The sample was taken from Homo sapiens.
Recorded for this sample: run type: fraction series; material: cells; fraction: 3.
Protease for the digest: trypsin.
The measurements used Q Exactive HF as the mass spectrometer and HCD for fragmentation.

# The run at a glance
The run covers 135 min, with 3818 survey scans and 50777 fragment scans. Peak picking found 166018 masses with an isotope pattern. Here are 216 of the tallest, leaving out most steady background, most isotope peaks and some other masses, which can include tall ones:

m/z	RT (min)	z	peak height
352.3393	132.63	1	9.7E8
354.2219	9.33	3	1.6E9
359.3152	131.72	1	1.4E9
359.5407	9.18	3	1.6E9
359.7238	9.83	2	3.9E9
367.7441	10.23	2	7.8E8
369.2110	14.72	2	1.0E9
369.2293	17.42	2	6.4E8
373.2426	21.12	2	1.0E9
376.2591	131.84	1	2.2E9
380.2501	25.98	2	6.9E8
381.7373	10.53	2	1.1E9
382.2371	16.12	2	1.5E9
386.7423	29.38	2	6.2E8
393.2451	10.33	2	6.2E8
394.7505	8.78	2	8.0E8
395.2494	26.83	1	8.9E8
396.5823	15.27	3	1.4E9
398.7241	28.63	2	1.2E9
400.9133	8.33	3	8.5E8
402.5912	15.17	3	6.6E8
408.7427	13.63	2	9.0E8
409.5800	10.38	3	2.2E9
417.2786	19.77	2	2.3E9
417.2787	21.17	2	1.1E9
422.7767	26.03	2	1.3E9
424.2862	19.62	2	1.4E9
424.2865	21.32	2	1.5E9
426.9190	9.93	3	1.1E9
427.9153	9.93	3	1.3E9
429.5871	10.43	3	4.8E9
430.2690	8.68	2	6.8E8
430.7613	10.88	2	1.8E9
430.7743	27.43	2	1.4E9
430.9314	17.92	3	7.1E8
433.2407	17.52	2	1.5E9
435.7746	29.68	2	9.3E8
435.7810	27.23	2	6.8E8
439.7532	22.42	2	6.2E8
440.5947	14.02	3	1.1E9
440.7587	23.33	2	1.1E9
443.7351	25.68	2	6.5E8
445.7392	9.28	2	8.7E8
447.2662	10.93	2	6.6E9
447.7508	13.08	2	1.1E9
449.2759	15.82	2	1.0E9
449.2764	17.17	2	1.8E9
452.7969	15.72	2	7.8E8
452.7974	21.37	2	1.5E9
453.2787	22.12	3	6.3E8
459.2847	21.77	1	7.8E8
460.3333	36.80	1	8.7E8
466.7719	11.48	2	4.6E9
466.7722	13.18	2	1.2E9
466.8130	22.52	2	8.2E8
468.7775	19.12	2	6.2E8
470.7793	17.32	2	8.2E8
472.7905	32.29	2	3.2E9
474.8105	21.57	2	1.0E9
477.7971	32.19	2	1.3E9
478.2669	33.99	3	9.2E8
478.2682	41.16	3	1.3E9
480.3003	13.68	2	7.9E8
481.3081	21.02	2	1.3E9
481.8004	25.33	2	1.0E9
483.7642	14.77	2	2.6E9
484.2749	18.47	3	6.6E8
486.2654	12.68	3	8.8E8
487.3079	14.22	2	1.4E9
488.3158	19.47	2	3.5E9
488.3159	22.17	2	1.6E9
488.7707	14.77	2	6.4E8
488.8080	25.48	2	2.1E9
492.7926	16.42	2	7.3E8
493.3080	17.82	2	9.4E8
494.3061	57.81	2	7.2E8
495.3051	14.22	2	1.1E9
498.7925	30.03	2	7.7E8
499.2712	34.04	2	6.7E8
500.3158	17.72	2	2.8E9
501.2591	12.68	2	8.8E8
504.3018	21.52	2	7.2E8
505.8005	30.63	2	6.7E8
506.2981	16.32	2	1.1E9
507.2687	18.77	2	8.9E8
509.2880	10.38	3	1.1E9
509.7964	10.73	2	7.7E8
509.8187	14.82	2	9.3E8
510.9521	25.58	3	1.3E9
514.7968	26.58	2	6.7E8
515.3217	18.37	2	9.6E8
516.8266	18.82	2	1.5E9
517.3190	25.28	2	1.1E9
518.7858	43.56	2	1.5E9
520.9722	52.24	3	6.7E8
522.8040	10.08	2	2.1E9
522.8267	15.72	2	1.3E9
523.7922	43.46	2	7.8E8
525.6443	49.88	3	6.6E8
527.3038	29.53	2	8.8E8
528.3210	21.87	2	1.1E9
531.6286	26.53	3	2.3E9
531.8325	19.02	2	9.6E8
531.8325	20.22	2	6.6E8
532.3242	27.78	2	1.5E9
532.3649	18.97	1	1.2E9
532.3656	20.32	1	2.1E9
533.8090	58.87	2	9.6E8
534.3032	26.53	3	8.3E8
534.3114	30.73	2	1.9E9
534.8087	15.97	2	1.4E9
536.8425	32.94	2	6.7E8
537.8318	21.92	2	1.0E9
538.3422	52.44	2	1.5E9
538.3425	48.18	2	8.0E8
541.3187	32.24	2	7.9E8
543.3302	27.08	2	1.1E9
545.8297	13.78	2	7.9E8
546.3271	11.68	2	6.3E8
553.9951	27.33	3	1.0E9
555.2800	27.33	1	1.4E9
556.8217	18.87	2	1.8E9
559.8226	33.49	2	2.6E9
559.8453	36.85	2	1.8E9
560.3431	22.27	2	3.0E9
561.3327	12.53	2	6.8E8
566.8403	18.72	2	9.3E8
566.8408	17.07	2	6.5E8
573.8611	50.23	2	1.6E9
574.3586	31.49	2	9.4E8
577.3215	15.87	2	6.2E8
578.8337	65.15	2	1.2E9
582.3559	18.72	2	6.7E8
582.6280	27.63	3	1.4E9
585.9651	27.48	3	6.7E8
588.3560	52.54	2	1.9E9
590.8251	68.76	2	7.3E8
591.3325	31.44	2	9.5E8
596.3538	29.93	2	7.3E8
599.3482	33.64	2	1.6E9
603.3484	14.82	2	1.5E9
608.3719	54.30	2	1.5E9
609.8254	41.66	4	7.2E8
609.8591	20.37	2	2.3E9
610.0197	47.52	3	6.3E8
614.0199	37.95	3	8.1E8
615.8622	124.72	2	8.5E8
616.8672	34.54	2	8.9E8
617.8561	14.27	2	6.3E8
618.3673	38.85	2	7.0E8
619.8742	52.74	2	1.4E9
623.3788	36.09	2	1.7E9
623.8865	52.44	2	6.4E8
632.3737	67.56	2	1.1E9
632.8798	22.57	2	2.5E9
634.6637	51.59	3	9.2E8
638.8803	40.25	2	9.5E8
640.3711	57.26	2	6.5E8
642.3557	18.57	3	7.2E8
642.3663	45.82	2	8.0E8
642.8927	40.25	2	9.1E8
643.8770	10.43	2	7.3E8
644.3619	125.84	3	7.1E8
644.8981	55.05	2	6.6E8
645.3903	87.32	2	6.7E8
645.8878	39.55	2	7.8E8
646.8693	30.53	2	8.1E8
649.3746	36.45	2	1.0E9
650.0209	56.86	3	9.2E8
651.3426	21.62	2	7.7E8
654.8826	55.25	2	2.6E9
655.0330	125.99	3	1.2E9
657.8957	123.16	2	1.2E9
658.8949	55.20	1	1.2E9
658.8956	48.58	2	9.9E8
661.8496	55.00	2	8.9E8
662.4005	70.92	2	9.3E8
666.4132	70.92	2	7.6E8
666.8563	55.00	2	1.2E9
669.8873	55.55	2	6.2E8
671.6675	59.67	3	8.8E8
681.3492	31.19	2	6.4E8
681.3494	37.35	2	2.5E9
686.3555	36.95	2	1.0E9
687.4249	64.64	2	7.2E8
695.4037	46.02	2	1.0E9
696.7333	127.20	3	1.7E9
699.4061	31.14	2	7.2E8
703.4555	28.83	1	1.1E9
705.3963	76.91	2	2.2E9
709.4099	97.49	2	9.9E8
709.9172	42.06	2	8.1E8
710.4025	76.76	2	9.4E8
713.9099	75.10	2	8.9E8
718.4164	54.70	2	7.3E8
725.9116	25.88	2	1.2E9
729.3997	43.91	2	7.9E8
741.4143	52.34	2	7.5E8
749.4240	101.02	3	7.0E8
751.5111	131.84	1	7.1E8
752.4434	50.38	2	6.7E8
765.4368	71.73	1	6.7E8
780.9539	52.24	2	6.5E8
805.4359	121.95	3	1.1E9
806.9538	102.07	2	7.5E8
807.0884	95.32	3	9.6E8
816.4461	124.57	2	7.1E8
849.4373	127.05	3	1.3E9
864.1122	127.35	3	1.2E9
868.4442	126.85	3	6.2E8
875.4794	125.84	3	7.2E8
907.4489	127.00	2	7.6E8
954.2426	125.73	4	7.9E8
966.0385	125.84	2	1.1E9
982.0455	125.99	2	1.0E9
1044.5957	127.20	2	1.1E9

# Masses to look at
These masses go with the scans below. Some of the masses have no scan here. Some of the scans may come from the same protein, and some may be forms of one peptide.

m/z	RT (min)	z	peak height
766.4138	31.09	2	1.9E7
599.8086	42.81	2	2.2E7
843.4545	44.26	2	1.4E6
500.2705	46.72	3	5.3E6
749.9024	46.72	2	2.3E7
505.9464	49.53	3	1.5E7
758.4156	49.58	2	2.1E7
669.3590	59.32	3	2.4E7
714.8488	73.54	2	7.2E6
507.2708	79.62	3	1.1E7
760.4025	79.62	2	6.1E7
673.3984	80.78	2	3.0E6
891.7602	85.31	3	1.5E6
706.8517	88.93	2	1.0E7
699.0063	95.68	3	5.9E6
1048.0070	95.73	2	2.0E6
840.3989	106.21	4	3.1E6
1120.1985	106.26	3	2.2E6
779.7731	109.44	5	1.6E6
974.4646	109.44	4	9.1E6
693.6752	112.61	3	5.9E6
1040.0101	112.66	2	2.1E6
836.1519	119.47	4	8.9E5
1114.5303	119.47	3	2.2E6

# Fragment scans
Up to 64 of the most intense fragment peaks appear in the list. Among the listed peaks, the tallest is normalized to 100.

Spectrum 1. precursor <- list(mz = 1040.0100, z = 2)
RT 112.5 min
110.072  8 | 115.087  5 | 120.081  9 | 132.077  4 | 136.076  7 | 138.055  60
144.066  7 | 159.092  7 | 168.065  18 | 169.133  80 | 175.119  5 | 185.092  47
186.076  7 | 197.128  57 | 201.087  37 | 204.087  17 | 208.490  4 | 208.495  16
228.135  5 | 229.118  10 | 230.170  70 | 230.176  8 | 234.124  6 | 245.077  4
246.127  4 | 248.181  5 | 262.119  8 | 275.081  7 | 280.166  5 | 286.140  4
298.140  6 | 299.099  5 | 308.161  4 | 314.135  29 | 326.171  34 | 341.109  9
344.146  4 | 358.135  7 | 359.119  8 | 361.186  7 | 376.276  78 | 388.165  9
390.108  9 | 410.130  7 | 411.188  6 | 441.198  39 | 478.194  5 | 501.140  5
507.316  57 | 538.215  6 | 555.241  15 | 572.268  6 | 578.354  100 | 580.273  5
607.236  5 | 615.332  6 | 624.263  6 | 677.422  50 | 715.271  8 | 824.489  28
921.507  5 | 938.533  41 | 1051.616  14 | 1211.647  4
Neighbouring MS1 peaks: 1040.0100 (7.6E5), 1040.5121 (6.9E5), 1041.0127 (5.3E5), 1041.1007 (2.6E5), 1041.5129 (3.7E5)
Call: (+42.01)-AAEPVEDNC(+57.02)INFVAMK(+229.16)
ID confidence: 99%
Close rivals: none
Protein: Interleukin-18 (IL18, Q14116)
Fragment annotation: 120.08 [imm. F], 169.13 [internal-PV-CO], 185.09 [b2+], 197.13 [internal-PV], 201.09 [internal-AE], 228.14 [internal-IN], 229.12 [internal-VE], 230.17 [intact tag], 234.12 [internal-NF-CO], 245.08 [internal-ED], 262.12 [internal-NF], 275.08 [internal-NC(+57.02)], 286.14 [a3+], 298.14 [internal-AEP], 308.16 [internal-EPV-H2O], 314.14 [b3+], 326.17 [internal-EPV], 341.11 [internal-EDN-H2O], 344.15 [internal-VED], 359.12 [internal-EDN], 361.19 [internal-NFV], 376.28 [y1+], 388.17 [internal-NC(+57.02)I], 390.11 [internal-DNC(+57.02)], 411.19 [b4+], 441.20 [internal-PVED], 507.32 [y2+], 555.24 [internal-PVEDN], 578.35 [y3+], 677.42 [y4+], 715.27 [internal-PVEDNC(+57.02)], 824.49 [y5+], 921.51 [y6-NH3+], 938.53 [y6+], 1051.62 [y7+], 1211.65 [y8+]

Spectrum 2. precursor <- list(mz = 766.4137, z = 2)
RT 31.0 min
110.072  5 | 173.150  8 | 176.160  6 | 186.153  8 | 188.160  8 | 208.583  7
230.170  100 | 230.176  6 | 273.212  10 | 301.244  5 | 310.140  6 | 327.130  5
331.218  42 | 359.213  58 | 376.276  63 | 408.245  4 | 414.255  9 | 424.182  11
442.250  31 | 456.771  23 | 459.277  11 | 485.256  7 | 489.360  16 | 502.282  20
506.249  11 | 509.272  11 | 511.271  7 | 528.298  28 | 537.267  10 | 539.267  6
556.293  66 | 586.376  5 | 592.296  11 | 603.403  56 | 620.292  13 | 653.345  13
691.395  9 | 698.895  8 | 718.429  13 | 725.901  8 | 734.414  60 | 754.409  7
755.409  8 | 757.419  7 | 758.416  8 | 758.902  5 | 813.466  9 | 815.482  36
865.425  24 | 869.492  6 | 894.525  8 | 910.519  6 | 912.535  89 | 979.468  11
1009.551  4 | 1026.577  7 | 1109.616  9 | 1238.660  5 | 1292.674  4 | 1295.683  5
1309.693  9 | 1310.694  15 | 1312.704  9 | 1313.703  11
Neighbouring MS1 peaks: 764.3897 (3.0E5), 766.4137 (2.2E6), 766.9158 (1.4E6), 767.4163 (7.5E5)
Call: (+229.16)-EM(+15.99)NPPDNIK(+229.16)
ID confidence: 99%
Close rivals: none
Protein: Interleukin-18 (IL18, Q14116)
Fragment annotation: 230.17 [intact tag], 310.14 [internal-PPD], 327.13 [internal-PDN], 331.22 [a1+], 359.21 [b1+], 376.28 [y1+], 408.25 [y5++], 424.18 [internal-NPPD], 442.25 [b2-CH4SO+], 456.77 [y6++], 489.36 [y2+], 506.25 [b2+], 537.27 [internal-PPDNI], 556.29 [b3-CH4SO+], 586.38 [y3-NH3+], 592.30 [a3+], 603.40 [y3+], 620.29 [b3+], 653.35 [b4-CH4SO+], 718.43 [y4+], 734.41 [p-CH4SO++], 815.48 [y5+], 865.43 [b6-CH4SO+], 894.53 [y6-H2O+], 912.54 [y6+], 979.47 [b7-CH4SO+], 1009.55 [y7-NH3+], 1026.58 [y7+], 1109.62 [y8-CH4SO+]

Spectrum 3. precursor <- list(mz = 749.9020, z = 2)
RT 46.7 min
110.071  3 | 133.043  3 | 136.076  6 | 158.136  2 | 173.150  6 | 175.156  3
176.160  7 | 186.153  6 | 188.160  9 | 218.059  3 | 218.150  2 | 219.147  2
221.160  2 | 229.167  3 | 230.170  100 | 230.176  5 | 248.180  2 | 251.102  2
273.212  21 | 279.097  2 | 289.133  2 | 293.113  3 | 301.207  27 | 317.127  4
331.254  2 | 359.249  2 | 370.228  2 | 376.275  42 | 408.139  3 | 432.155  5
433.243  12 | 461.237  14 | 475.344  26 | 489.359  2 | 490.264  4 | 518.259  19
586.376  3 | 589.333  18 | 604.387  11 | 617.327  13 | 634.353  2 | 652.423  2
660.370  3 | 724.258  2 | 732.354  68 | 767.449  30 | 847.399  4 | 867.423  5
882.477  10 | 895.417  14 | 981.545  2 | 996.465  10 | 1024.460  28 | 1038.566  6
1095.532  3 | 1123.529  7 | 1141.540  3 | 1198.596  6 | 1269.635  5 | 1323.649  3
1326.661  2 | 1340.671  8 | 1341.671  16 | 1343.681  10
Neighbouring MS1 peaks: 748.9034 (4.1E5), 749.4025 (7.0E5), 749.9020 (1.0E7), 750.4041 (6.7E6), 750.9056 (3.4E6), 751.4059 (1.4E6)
Call: (+229.16)-AC(+57.02)GVDYEVK(+229.16)
ID confidence: 99%
Close rivals: none
Protein: Beta-arrestin-1 (ARRB1, P49407)
Fragment annotation: 133.04 [imm. C(cam)], 136.08 [imm. Y], 218.06 [internal-C(+57.02)G], 230.17 [intact tag], 251.10 [internal-DY-CO], 273.21 [a1+], 279.10 [internal-DY], 293.11 [internal-YE], 301.21 [b1+], 317.13 [internal-C(+57.02)GV], 359.25 [y1-NH3+], 376.28 [y1+], 408.14 [internal-DYE], 432.16 [internal-C(+57.02)GVD], 433.24 [a2+], 461.24 [b2+], 475.34 [y2+], 490.26 [a3+], 518.26 [b3+], 586.38 [y3-H2O+], 589.33 [a4+], 604.39 [y3+], 617.33 [b4+], 732.35 [b5+], 767.45 [y4+], 867.42 [a6+], 882.48 [y5+], 895.42 [b6+], 981.55 [y6+], 996.47 [a7+], 1024.46 [b7+], 1038.57 [y7+], 1095.53 [a8+], 1123.53 [b8+], 1198.60 [y8+]

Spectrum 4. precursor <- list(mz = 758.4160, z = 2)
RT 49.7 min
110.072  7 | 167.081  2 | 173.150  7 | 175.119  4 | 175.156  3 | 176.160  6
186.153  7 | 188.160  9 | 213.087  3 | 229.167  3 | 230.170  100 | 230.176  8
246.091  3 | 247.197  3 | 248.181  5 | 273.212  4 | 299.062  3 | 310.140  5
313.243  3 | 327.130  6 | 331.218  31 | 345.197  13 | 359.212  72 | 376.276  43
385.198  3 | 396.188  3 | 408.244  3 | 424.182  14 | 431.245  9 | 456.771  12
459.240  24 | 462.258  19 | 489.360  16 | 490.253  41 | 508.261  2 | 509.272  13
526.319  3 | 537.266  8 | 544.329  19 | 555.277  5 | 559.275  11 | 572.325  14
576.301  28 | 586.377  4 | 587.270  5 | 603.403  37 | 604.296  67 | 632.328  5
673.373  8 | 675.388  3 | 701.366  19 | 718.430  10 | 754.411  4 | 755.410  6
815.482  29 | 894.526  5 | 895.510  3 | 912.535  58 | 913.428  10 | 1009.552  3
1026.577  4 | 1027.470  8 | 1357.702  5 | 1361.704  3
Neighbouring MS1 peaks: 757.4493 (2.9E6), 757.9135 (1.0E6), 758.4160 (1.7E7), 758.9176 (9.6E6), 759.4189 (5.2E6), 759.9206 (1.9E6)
Compared with scan 2, this peptide measures about 16.00 Da lighter. The peaks in common include that scan's y2+, y3+, y4+, y5+, y5++, y6+, y6++ and y7+. Shifted by that mass: that scan's b2+ to 490.25, b3+ to 604.30.
Call: (+229.16)-EMNPPDNIK(+229.16)
ID confidence: 99%
Close rivals: none
Protein: Interleukin-18 (IL18, Q14116)
Fragment annotation: 213.09 [internal-PD], 230.17 [intact tag], 246.09 [internal-MN], 310.14 [internal-PPD], 327.13 [internal-PDN], 331.22 [a1+], 359.21 [b1+], 376.28 [y1+], 408.24 [y5++], 424.18 [internal-NPPD], 456.77 [y6++], 462.26 [a2+], 489.36 [y2+], 490.25 [b2+], 537.27 [internal-PPDNI], 576.30 [a3+], 586.38 [y3-NH3+], 587.27 [b3-NH3+], 603.40 [y3+], 604.30 [b3+], 718.43 [y4+], 815.48 [y5+], 894.53 [y6-H2O+], 895.51 [y6-NH3+], 912.54 [y6+], 913.43 [b6+], 1009.55 [y7-NH3+], 1026.58 [y7+], 1027.47 [b7+]

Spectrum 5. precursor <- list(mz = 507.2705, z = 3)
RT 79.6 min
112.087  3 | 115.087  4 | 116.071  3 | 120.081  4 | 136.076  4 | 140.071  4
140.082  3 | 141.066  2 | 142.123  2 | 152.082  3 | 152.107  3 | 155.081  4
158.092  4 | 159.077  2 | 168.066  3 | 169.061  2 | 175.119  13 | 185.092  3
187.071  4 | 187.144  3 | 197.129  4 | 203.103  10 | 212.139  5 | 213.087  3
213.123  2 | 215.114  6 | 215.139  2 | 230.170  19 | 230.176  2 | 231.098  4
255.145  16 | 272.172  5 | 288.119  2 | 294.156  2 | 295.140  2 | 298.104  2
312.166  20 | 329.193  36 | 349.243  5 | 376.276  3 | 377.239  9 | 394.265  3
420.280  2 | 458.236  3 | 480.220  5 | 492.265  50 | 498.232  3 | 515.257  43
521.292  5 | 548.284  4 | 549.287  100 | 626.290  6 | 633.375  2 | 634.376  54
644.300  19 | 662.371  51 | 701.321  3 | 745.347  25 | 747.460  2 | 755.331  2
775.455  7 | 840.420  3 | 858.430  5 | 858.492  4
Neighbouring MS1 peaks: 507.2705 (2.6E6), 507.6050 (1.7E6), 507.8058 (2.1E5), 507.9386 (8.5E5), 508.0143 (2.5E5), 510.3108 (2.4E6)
Call: (+229.16)-FDGILTEGEGPR
ID confidence: 99%
Close rivals: none
Protein: ERO1-like protein alpha (ERO1A, Q96HE7)
Fragment annotation: 112.09 [imm. R-NH3], 120.08 [imm. F], 155.08 [internal-GP], 158.09 [y1-NH3+], 159.08 [internal-EG-CO], 169.06 [internal-EG-H2O], 175.12 [y1+], 187.07 [internal-EG], 187.14 [internal-LT-CO], 197.13 [internal-LT-H2O], 203.10 [internal-TE-CO], 213.09 [internal-TE-H2O], 215.14 [internal-LT], 230.17 [intact tag], 231.10 [internal-TE], 255.15 [y2-NH3+], 272.17 [y2+], 288.12 [internal-TEG], 312.17 [y3-NH3+], 329.19 [y3+], 349.24 [a1+], 377.24 [b1+], 458.24 [y4+], 492.27 [b2+], 498.23 [y5-NH3+], 515.26 [y5+], 521.29 [a3+], 549.29 [b3+], 626.29 [y6-H2O+], 634.38 [a4+], 644.30 [y6+], 662.37 [b4+], 745.35 [y7+], 747.46 [a5+], 775.46 [b5+], 840.42 [y8-H2O+], 858.43 [y8+], 858.49 [b6-H2O+]

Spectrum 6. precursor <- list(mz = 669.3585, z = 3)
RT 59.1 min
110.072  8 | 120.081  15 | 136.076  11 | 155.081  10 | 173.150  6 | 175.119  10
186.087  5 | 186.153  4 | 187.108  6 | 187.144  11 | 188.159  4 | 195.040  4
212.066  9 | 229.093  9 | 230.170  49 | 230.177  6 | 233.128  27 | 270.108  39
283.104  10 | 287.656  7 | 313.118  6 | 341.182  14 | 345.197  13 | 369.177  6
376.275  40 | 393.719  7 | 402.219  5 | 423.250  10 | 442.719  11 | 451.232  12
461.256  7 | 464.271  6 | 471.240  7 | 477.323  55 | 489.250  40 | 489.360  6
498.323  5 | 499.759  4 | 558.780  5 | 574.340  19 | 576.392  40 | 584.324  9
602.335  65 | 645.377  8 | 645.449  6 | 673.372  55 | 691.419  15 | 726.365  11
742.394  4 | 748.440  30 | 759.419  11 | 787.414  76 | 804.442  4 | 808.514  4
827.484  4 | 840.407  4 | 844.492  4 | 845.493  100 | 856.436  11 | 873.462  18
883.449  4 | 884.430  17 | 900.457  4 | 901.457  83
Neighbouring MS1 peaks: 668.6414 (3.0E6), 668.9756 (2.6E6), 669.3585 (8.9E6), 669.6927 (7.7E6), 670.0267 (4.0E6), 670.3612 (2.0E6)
Call: (+229.16)-DGSLANNPYPGDVTK(+229.16)
ID confidence: 99%
Close rivals: none
Protein: Ubiquitin-associated protein 2 (UBAP2, Q5T6F2)
Fragment annotation: 136.08 [imm. Y], 155.08 [internal-PG], 186.09 [internal-AN], 229.09 [internal-NN], 230.17 [intact tag], 270.11 [internal-PGD], 345.20 [b1+], 369.18 [internal-PGDV], 376.28 [y1+], 402.22 [b2+], 423.25 [y6++], 461.26 [a3+], 471.24 [b3-H2O+], 477.32 [y2+], 489.25 [b3+], 574.34 [a4+], 576.39 [y3+], 584.32 [b4-H2O+], 602.34 [b4+], 645.38 [a5+], 673.37 [b5+], 691.42 [y4+], 748.44 [y5+], 759.42 [a6+], 787.41 [b6+], 827.48 [y6-H2O+], 845.49 [y6+], 873.46 [a7+], 883.45 [b7-H2O+], 884.43 [b7-NH3+], 901.46 [b7+]

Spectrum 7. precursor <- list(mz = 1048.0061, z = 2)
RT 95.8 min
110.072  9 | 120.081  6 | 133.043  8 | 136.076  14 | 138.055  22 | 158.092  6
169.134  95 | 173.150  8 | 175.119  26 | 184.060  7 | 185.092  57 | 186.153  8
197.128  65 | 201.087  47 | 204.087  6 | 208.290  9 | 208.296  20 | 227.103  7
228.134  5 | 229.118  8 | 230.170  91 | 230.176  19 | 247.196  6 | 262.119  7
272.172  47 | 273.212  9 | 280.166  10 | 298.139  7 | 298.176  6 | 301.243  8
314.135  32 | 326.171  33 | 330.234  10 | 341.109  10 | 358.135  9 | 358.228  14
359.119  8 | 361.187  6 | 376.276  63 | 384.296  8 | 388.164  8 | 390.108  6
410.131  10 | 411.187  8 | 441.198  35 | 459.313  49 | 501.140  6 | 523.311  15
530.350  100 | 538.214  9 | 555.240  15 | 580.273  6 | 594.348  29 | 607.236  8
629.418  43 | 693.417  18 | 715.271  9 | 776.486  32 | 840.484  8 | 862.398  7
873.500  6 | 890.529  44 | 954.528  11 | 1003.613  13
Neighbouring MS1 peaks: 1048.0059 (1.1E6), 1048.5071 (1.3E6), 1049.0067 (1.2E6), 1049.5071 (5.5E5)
Compared with scan 1, the neutral mass is about 15.99 Da heavier. Recurring here: that scan's b2+, b3+, b4+ and y1+. Shifted by that mass: that scan's y2+ to 523.31, y3+ to 594.35, y4+ to 693.42, y5+ to 840.48, y6+ to 954.53.
Call: (+42.01)-AAEPVEDNC(+57.02)INFVAM(+15.99)K(+229.16)
ID confidence: 99%
Close rivals: none
Protein: Interleukin-18 (IL18, Q14116)
Fragment annotation: 120.08 [imm. F], 133.04 [imm. C(cam)], 185.09 [b2+], 230.17 [intact tag], 314.14 [b3+], 376.28 [y1+], 411.19 [b4+], 459.31 [y2-CH4SO+], 523.31 [y2+], 530.35 [y3-CH4SO+], 594.35 [y3+], 629.42 [y4-CH4SO+], 693.42 [y4+], 776.49 [y5-CH4SO+], 840.48 [y5+], 890.53 [y6-CH4SO+], 954.53 [y6+], 1003.61 [y7-CH4SO+]

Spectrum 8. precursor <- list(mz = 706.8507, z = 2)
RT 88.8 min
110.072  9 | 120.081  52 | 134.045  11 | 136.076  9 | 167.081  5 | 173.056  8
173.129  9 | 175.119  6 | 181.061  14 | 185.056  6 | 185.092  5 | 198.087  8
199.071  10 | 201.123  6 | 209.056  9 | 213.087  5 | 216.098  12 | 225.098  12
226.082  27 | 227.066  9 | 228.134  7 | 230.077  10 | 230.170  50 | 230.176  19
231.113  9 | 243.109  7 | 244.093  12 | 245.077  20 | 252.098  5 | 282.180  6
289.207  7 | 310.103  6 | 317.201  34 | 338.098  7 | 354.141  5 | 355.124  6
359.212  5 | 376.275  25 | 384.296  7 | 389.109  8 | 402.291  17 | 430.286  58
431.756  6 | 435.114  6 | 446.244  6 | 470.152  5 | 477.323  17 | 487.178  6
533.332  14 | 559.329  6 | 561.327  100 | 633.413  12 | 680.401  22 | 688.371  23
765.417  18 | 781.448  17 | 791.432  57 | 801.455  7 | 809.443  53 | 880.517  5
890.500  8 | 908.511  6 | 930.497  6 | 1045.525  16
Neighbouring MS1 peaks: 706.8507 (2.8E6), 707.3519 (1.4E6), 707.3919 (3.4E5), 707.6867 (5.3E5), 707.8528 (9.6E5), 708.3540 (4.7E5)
Call: (+229.16)-SIMFTVQNED
ID confidence: 98%
Close rivals: none
Protein: Interleukin-18 (IL18, Q14116)
Fragment annotation: 120.08 [imm. F], 134.05 [y1+], 173.13 [internal-TV-CO], 201.12 [internal-TV], 216.10 [internal-NE-CO], 226.08 [internal-NE-H2O], 228.13 [internal-VQ], 230.17 [intact tag], 243.11 [internal-QN], 244.09 [internal-NE], 245.08 [y2-H2O+], 289.21 [a1+], 317.20 [b1+], 402.29 [a2+], 430.29 [b2+], 487.18 [y4-H2O+], 533.33 [a3+], 561.33 [b3+], 781.45 [a5+], 791.43 [b5-H2O+], 809.44 [b5+], 880.52 [a6+], 890.50 [b6-H2O+], 908.51 [b6+]

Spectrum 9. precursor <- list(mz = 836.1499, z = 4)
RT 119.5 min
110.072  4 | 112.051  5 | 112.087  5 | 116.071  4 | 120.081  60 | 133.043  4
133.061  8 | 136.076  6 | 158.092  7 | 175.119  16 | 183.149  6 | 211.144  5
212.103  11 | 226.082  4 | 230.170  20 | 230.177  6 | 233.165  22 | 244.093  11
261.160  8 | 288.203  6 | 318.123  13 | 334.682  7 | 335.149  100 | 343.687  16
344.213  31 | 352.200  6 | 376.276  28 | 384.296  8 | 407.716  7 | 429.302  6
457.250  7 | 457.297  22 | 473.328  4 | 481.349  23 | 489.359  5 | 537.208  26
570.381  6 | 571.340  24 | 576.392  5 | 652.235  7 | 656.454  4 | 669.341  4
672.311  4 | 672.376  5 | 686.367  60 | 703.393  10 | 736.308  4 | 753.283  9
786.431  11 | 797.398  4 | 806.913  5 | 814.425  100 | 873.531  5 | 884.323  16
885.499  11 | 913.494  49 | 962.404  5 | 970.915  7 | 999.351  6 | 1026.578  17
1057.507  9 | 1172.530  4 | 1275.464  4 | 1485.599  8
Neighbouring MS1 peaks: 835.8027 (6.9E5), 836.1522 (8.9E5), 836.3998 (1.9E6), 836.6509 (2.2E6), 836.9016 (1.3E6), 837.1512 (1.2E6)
Call: (+229.16)-NLNDQVLFIDQGNRPLFEDMTDSDC(+57.02)R
ID confidence: 99%
Close rivals: none
Protein: Interleukin-18 (IL18, Q14116)
Fragment annotation: 112.09 [imm. R-NH3], 120.08 [imm. F], 133.04 [imm. C(cam)], 158.09 [y1-NH3+], 175.12 [y1+], 183.15 [internal-PL-CO], 211.14 [internal-PL], 230.17 [intact tag], 233.17 [internal-LF-CO], 244.09 [internal-DQ], 261.16 [internal-LF], 318.12 [y2-NH3+], 335.15 [y2+], 344.21 [b1+], 429.30 [a2+], 457.30 [b2+], 537.21 [y4+], 571.34 [b3+], 652.24 [y5+], 669.34 [b4-NH3+], 686.37 [b4+], 753.28 [y6+], 786.43 [a5+], 797.40 [b5-NH3+], 814.43 [b5+], 884.32 [y7+], 885.50 [a6+], 913.49 [b6+], 962.40 [y16-NH3++], 970.92 [y16++], 999.35 [y8+], 1026.58 [b7+], 1275.46 [y10+], 1485.60 [y12+]

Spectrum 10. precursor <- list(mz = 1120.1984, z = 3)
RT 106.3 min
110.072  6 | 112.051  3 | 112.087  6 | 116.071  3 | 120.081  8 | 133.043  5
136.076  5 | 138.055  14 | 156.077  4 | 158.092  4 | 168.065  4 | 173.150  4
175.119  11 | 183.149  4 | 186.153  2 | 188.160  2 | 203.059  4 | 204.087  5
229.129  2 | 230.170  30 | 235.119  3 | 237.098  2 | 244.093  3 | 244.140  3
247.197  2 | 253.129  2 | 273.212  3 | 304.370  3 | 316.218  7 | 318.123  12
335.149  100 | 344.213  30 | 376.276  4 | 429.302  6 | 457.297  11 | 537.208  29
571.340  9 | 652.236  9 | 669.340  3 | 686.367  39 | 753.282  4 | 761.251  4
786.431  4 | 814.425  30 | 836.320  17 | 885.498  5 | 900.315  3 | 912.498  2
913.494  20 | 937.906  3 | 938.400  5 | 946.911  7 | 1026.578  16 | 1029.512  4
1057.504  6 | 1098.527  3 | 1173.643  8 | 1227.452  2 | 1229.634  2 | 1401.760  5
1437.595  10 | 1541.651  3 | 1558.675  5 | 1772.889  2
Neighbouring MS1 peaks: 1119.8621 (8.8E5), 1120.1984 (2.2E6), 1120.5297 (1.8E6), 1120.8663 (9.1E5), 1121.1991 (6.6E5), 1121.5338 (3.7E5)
Call: (+229.16)-NLNDQVLFIDQGNRPLFEDM(+15.99)TDSDC(+57.02)R with an M+1 precursor
ID confidence: 99%
Close rivals: none
Protein: Interleukin-18 (IL18, Q14116)
Fragment annotation: 112.09 [imm. R-NH3], 120.08 [imm. F], 133.04 [imm. C(cam)], 158.09 [y1-NH3+], 175.12 [y1+], 230.17 [intact tag], 244.09 [internal-DQ], 316.22 [a1+], 318.12 [y2-NH3+], 335.15 [y2+], 344.21 [b1+], 429.30 [a2+], 457.30 [b2+], 537.21 [y4+], 571.34 [b3+], 652.24 [y5+], 669.34 [b4-NH3+], 686.37 [b4+], 753.28 [y6+], 786.43 [a5+], 814.43 [b5+], 836.32 [y7-CH4SO+], 885.50 [a6+], 900.32 [y7+], 913.49 [b6+], 1026.58 [b7+], 1098.53 [p-CH4SO+++], 1173.64 [b8+], 1227.45 [y10-CH4SO+], 1229.63 [b19++], 1401.76 [b10+], 1437.60 [y12-CH4SO+]

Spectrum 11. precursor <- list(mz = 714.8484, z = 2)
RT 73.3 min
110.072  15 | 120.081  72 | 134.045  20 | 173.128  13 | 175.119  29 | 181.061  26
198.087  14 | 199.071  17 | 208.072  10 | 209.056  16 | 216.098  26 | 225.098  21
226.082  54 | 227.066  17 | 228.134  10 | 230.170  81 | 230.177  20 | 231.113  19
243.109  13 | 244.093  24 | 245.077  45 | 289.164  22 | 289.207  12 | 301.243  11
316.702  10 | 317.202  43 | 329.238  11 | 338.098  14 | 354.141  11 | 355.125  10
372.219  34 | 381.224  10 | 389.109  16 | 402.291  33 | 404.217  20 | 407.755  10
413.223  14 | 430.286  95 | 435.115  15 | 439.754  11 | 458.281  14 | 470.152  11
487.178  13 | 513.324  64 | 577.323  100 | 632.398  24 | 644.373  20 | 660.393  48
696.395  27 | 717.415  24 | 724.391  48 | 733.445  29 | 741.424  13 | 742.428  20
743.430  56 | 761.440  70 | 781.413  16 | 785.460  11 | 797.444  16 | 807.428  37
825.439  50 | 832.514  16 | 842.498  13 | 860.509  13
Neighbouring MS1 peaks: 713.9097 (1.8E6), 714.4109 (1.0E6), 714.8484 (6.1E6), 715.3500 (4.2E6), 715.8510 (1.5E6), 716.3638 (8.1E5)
Relative to scan 8, the neutral mass is about 16.00 Da heavier. The peaks in common include that scan's b1+, b2+ and y1+. Moved by the same mass: scan 8's b3+ to 577.32, b5+ to 825.44.
Call: (+229.16)-SIM(+15.99)FTVQNED
ID confidence: 99%
Close rivals: none
Protein: Interleukin-18 (IL18, Q14116)
Fragment annotation: 120.08 [imm. F], 134.05 [y1+], 230.17 [intact tag], 245.08 [y2-H2O+], 289.21 [a1+], 317.20 [b1+], 402.29 [a2+], 430.29 [b2+], 487.18 [y4-H2O+], 513.32 [b3-CH4SO+], 577.32 [b3+], 660.39 [b4-CH4SO+], 696.40 [a4+], 724.39 [b4+], 761.44 [b5-CH4SO+], 797.44 [a5+], 807.43 [b5-H2O+], 825.44 [b5+], 860.51 [b6-CH4SO+]

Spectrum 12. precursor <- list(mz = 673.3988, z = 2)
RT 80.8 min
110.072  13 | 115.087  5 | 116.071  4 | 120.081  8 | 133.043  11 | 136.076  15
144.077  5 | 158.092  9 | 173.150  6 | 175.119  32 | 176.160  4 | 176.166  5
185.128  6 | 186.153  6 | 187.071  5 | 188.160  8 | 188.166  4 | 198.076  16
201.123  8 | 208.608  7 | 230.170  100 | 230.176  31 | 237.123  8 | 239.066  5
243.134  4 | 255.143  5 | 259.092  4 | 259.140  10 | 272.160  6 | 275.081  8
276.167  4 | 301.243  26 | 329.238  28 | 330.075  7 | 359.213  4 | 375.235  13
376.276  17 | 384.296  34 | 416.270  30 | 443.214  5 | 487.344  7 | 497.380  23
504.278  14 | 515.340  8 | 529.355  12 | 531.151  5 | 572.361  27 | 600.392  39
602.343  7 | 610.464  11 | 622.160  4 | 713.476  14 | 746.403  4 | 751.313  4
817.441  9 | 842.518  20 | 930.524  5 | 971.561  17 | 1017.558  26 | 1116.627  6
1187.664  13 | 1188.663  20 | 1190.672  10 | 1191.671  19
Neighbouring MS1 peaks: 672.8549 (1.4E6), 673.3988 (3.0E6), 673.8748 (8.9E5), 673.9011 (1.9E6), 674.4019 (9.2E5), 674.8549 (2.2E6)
Call: (+229.16)-VSIAIEEVTR
ID confidence: 99%
Close rivals: none
Protein: Dedicator of cytokinesis protein 5 (DOCK5, Q9H7D0)
Fragment annotation: 158.09 [y1-NH3+], 175.12 [y1+], 230.17 [intact tag], 259.14 [y2-NH3+], 272.16 [internal-SIA], 276.17 [y2+], 301.24 [a1+], 329.24 [b1+], 375.24 [y3+], 416.27 [b2+], 443.21 [internal-AIEE], 504.28 [y4+], 529.36 [b3+], 600.39 [b4+], 713.48 [b5+], 746.40 [y6+], 817.44 [y7+], 842.52 [b6+], 930.52 [y8+], 971.56 [b7+], 1017.56 [y9+]

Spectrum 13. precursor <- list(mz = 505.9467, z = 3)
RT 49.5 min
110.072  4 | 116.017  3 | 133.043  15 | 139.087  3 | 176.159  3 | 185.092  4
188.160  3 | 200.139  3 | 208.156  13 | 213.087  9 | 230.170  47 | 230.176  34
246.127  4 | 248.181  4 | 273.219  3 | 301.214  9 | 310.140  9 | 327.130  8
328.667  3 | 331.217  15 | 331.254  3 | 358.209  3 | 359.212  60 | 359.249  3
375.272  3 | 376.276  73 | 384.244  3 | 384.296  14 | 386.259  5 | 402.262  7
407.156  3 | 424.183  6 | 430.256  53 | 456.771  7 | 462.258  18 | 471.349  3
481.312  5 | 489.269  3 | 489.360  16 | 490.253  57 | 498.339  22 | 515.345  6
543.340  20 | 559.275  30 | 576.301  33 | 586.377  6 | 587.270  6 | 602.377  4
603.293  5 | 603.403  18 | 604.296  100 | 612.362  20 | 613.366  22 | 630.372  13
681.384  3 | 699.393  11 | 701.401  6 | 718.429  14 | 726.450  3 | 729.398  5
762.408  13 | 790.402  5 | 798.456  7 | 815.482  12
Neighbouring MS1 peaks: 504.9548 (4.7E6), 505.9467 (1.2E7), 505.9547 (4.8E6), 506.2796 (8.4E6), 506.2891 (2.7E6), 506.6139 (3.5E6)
Same neutral mass as scan 4, at another charge and at about the same time. Shared peaks include scan 4's b2+, b3+, y1+, y2+, y3+, y4+, y5+ and y6++.
Call: (+229.16)-EMNPPDNIK(+229.16)
ID confidence: 99%
Close rivals: none
Protein: Interleukin-18 (IL18, Q14116)
Fragment annotation: 185.09 [internal-PD-CO], 213.09 [internal-PD], 230.17 [intact tag], 310.14 [internal-PPD], 327.13 [internal-PDN], 331.22 [a1+], 359.21 [b1+], 359.25 [y1-NH3+], 376.28 [y1+], 424.18 [internal-NPPD], 456.77 [y6++], 462.26 [a2+], 471.35 [y2-H2O+], 489.36 [y2+], 490.25 [b2+], 576.30 [a3+], 586.38 [y3-NH3+], 587.27 [b3-NH3+], 603.40 [y3+], 604.30 [b3+], 701.40 [y4-NH3+], 718.43 [y4+], 798.46 [y5-NH3+], 815.48 [y5+]

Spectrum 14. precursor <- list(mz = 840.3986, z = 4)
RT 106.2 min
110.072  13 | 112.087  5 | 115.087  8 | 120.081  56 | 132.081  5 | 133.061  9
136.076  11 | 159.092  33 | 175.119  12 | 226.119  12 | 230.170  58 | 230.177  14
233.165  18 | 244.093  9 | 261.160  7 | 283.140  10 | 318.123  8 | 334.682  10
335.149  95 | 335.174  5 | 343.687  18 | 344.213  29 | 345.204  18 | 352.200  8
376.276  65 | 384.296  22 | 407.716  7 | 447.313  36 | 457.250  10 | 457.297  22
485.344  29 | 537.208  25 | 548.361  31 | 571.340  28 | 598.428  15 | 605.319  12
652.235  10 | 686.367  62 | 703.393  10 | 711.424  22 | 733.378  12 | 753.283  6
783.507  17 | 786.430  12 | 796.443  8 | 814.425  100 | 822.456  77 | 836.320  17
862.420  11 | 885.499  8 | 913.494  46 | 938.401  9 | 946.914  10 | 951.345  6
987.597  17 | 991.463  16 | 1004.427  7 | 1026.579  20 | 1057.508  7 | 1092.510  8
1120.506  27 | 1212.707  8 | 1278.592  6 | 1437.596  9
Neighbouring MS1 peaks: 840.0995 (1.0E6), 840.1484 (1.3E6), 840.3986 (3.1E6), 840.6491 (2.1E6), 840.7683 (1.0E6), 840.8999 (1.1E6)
Call: (+229.16)-NLNDQVLFIDQGNRPLFEDM(+15.99)TDSDC(+57.02)R with an M+1 precursor
ID confidence: 90%
Close rivals: none
Protein: Interleukin-18 (IL18, Q14116)
Fragment annotation: 112.09 [imm. R-NH3], 120.08 [imm. F], 175.12 [y1+], 230.17 [intact tag], 318.12 [y2-NH3+], 335.15 [y2+], 344.21 [b1+], 457.30 [b2+], 537.21 [y4+], 571.34 [b3+], 652.24 [y5+], 686.37 [b4+], 753.28 [y6+], 786.43 [a5+], 814.43 [b5+], 836.32 [y7-CH4SO+], 885.50 [a6+], 913.49 [b6+], 951.35 [y8-CH4SO+], 1026.58 [b7+], 1437.60 [y12-CH4SO+]

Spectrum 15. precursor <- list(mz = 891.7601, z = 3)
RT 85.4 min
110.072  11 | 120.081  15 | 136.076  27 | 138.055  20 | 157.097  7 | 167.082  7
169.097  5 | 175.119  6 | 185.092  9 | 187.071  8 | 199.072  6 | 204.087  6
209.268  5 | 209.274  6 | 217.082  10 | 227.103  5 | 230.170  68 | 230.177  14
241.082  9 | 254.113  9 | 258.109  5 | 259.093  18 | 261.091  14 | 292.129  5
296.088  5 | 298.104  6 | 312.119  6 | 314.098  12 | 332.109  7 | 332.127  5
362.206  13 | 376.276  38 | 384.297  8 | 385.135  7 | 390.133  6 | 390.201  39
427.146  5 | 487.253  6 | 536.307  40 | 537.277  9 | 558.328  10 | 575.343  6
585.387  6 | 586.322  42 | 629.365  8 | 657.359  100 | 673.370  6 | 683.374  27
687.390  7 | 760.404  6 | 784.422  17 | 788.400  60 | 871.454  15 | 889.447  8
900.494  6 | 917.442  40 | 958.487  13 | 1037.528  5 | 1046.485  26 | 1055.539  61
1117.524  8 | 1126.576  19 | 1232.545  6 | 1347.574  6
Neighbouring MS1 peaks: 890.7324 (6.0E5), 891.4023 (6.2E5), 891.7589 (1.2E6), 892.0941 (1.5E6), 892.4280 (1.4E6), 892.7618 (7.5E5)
Call: (+229.16)-C(+57.02)PVAMEEADDTVAPSSTFC(+57.02)K(+229.16)
ID confidence: 99%
Close rivals: none
Protein: Beta-arrestin-1 (ARRB1, P49407)
Fragment annotation: 120.08 [imm. F], 157.10 [internal-PS-CO], 167.08 [internal-PS-H2O], 169.10 [internal-AP], 185.09 [internal-PS], 187.07 [internal-AD], 199.07 [internal-DT-H2O], 217.08 [internal-DT], 230.17 [intact tag], 241.08 [internal-EE-H2O], 259.09 [internal-EE], 261.09 [internal-ME], 314.10 [internal-DDT-H2O], 332.11 [internal-DDT], 332.13 [internal-AME], 362.21 [a1+], 376.28 [y1+], 390.13 [internal-MEE], 390.20 [b1+], 487.25 [b2+], 536.31 [y2+], 558.33 [a3+], 586.32 [b3+], 629.37 [a4+], 657.36 [b4+], 683.37 [y3+], 760.40 [a5+], 784.42 [y4+], 788.40 [b5+], 871.45 [y5+], 889.45 [a6+], 917.44 [b6+], 958.49 [y6+], 1037.53 [y7-H2O+], 1046.49 [b7+], 1055.54 [y7+], 1117.52 [b8+], 1126.58 [y8+], 1232.55 [b9+], 1347.57 [b10+]

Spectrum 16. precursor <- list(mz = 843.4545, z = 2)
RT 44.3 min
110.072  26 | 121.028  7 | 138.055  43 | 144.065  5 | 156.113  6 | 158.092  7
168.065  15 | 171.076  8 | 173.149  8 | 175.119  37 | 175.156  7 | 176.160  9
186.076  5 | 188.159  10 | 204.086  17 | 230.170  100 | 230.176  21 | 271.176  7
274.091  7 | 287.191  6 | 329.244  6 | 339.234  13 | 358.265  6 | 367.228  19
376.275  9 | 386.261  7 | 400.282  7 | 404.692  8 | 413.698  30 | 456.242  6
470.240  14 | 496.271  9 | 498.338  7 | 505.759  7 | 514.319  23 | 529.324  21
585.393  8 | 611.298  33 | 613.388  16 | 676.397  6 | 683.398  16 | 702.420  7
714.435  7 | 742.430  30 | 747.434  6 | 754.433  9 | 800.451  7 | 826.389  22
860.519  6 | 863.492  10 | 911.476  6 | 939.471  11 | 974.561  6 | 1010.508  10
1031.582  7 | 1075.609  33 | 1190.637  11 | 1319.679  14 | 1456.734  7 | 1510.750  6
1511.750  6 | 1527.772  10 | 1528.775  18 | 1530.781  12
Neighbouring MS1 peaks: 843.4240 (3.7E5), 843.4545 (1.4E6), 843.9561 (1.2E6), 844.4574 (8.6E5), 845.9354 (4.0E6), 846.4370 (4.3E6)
Call: (+229.16)-HEDTNLASSTLLR
ID confidence: 95%
Close rivals: (+229.16)-HEDTNLASSTIIR (prob. 5%)
Protein: Beta-arrestin-1 (ARRB1, P49407) (or a close relative)
Fragment annotation, taking the likeliest candidate: 110.07 [imm. H], 158.09 [y1-NH3+], 175.12 [y1+], 230.17 [intact tag], 271.18 [y2-NH3+], 339.23 [a1+], 367.23 [b1+], 470.24 [b6++], 496.27 [b2+], 505.76 [b7++], 611.30 [b3+], 676.40 [y6+], 747.43 [y7+], 826.39 [b5+], 860.52 [y8+], 911.48 [a6+], 939.47 [b6+], 974.56 [y9+], 1010.51 [b7+], 1075.61 [y10+], 1190.64 [y11+], 1319.68 [y12+]

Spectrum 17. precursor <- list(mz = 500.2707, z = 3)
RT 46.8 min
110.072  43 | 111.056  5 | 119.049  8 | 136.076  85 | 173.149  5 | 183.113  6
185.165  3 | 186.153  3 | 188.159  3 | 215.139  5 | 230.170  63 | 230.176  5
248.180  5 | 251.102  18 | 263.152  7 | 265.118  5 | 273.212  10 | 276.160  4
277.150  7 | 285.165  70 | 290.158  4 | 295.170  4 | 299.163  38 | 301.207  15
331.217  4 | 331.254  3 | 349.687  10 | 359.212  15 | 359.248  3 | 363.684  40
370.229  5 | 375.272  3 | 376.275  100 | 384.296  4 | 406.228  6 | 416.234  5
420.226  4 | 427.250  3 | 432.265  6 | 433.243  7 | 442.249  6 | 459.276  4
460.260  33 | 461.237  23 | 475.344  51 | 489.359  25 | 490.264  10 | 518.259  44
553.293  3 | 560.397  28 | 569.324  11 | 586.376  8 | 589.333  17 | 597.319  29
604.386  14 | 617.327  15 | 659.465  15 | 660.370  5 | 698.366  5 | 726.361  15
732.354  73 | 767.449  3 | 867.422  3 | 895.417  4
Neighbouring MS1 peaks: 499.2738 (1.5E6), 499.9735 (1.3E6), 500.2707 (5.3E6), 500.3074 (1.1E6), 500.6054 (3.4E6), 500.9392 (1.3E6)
Same neutral mass as scan 3, in a different charge state and at about the same time. Shared peaks include scan 3's b3+, b4+, b5+, b6+, y1+, y2+, y3+ and y4+.
Call: (+229.16)-AC(+57.02)GVDYEVK(+229.16)
ID confidence: 99%
Close rivals: none
Protein: Beta-arrestin-1 (ARRB1, P49407)
Fragment annotation: 136.08 [imm. Y], 230.17 [intact tag], 273.21 [a1+], 301.21 [b1+], 359.25 [y1-NH3+], 376.28 [y1+], 433.24 [a2+], 461.24 [b2+], 475.34 [y2+], 490.26 [a3+], 518.26 [b3+], 586.38 [y3-H2O+], 589.33 [a4+], 604.39 [y3+], 617.33 [b4+], 732.35 [b5+], 767.45 [y4+], 867.42 [a6+], 895.42 [b6+]
Likely co-fragmented peptide: (+229.16)-ETHEIVAIK(+229.16) (3+, m/z 499.97): 460.26 [b2+], 489.36 [y2+], 560.40 [y3+], 597.32 [b3+], 659.47 [y4+], 726.36 [b4+]

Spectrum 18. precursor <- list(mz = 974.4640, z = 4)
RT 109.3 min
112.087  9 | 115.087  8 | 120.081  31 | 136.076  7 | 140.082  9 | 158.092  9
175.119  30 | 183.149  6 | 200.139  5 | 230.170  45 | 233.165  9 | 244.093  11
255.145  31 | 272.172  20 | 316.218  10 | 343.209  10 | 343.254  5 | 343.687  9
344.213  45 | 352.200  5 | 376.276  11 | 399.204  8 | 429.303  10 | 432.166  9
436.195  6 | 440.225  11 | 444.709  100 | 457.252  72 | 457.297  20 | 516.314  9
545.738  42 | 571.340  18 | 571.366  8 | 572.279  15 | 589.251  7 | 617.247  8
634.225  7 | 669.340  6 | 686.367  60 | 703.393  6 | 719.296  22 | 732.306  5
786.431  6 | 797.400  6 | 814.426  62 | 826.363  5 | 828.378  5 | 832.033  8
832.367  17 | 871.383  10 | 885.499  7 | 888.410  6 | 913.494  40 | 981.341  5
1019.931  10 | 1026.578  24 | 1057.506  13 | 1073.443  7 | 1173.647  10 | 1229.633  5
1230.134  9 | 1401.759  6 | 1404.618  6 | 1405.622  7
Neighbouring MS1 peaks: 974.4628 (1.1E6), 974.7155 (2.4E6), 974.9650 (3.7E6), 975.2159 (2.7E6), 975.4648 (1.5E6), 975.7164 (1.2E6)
Relative to scan 9, the neutral mass is about 553.26 Da heavier. Shared peaks include that scan's b1+, b2+, b3+, b4+, b5+, b6+, b7+ and y1+. Shifted by that mass: that scan's y2+ to 888.41 (y7+ here).
Call: (+229.16)-NLNDQVLFIDQGNRPLFEDMTDSDC(+57.02)RDNAPR
ID confidence: 99%
Close rivals: none
Protein: Interleukin-18 (IL18, Q14116)
Fragment annotation: 112.09 [imm. R-NH3], 120.08 [imm. F], 158.09 [y1-NH3+], 175.12 [y1+], 230.17 [intact tag], 244.09 [internal-DQ], 255.15 [y2-NH3+], 272.17 [y2+], 316.22 [a1+], 343.21 [y3+], 344.21 [b1+], 429.30 [a2+], 432.17 [internal-DC(+57.02)R], 436.20 [y7-NH3++], 440.23 [y4-NH3+], 444.71 [y7++], 457.25 [y4+], 457.30 [b2+], 545.74 [y9++], 571.34 [b3+], 572.28 [y5+], 669.34 [b4-NH3+], 686.37 [b4+], 719.30 [y12++], 786.43 [a5+], 797.40 [b5-NH3+], 814.43 [b5+], 832.03 [y21+++], 832.37 [y21+++ isotope], 871.38 [y7-NH3+], 885.50 [a6+], 888.41 [y7+], 913.49 [b6+], 1019.93 [y17++], 1026.58 [b7+], 1073.44 [y9-NH3+], 1173.65 [b8+], 1229.63 [b19++], 1230.13 [b19++ isotope], 1401.76 [b10+]

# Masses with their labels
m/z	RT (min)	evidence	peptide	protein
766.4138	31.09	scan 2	(+229.16)-EM(+15.99)NPPDNIK(+229.16)	IL18
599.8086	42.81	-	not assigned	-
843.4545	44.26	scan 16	(+229.16)-HEDTNLASSTLLR	ARRB1 (or a close relative)
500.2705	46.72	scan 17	(+229.16)-AC(+57.02)GVDYEVK(+229.16)	ARRB1
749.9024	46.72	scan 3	(+229.16)-AC(+57.02)GVDYEVK(+229.16)	ARRB1
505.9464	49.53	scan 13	(+229.16)-EMNPPDNIK(+229.16)	IL18
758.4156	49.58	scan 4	(+229.16)-EMNPPDNIK(+229.16)	IL18
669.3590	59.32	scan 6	(+229.16)-DGSLANNPYPGDVTK(+229.16)	UBAP2
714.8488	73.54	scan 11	(+229.16)-SIM(+15.99)FTVQNED	IL18
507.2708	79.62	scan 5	(+229.16)-FDGILTEGEGPR	ERO1A
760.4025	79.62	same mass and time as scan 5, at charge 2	(+229.16)-FDGILTEGEGPR	ERO1A
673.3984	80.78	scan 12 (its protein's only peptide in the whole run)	(+229.16)-VSIAIEEVTR	DOCK5 (rests on one peptide)
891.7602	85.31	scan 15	(+229.16)-C(+57.02)PVAMEEADDTVAPSSTFC(+57.02)K(+229.16)	ARRB1
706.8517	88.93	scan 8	(+229.16)-SIMFTVQNED	IL18
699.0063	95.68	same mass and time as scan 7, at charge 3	(+42.01)-AAEPVEDNC(+57.02)INFVAM(+15.99)K(+229.16)	IL18
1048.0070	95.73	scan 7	(+42.01)-AAEPVEDNC(+57.02)INFVAM(+15.99)K(+229.16)	IL18
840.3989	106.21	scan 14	(+229.16)-NLNDQVLFIDQGNRPLFEDM(+15.99)TDSDC(+57.02)R with an M+1 precursor	IL18
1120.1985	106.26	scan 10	(+229.16)-NLNDQVLFIDQGNRPLFEDM(+15.99)TDSDC(+57.02)R with an M+1 precursor	IL18
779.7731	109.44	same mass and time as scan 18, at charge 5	(+229.16)-NLNDQVLFIDQGNRPLFEDMTDSDC(+57.02)RDNAPR	IL18
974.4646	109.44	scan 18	(+229.16)-NLNDQVLFIDQGNRPLFEDMTDSDC(+57.02)RDNAPR	IL18
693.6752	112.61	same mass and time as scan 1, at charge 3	(+42.01)-AAEPVEDNC(+57.02)INFVAMK(+229.16)	IL18
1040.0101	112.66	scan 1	(+42.01)-AAEPVEDNC(+57.02)INFVAMK(+229.16)	IL18
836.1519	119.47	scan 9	(+229.16)-NLNDQVLFIDQGNRPLFEDMTDSDC(+57.02)R	IL18
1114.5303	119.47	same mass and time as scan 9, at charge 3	(+229.16)-NLNDQVLFIDQGNRPLFEDMTDSDC(+57.02)R	IL18

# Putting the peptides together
- Scans 1, 2, 4, 7, 8, 9, 10, 11, 13, 14 and 18: 5 peptides of Interleukin-18 (IL18, Q14116). These scans cover residues 2-17, 50-80, 121-129 and 184-193 of its 193 residues.
- Scans 3, 15, 16 and 17: 3 peptides of Beta-arrestin-1 (ARRB1, P49407). These scans cover residues 139-147, 251-270 and 295-307 of its 418 residues. 1 of the peptides could also come from a close relative.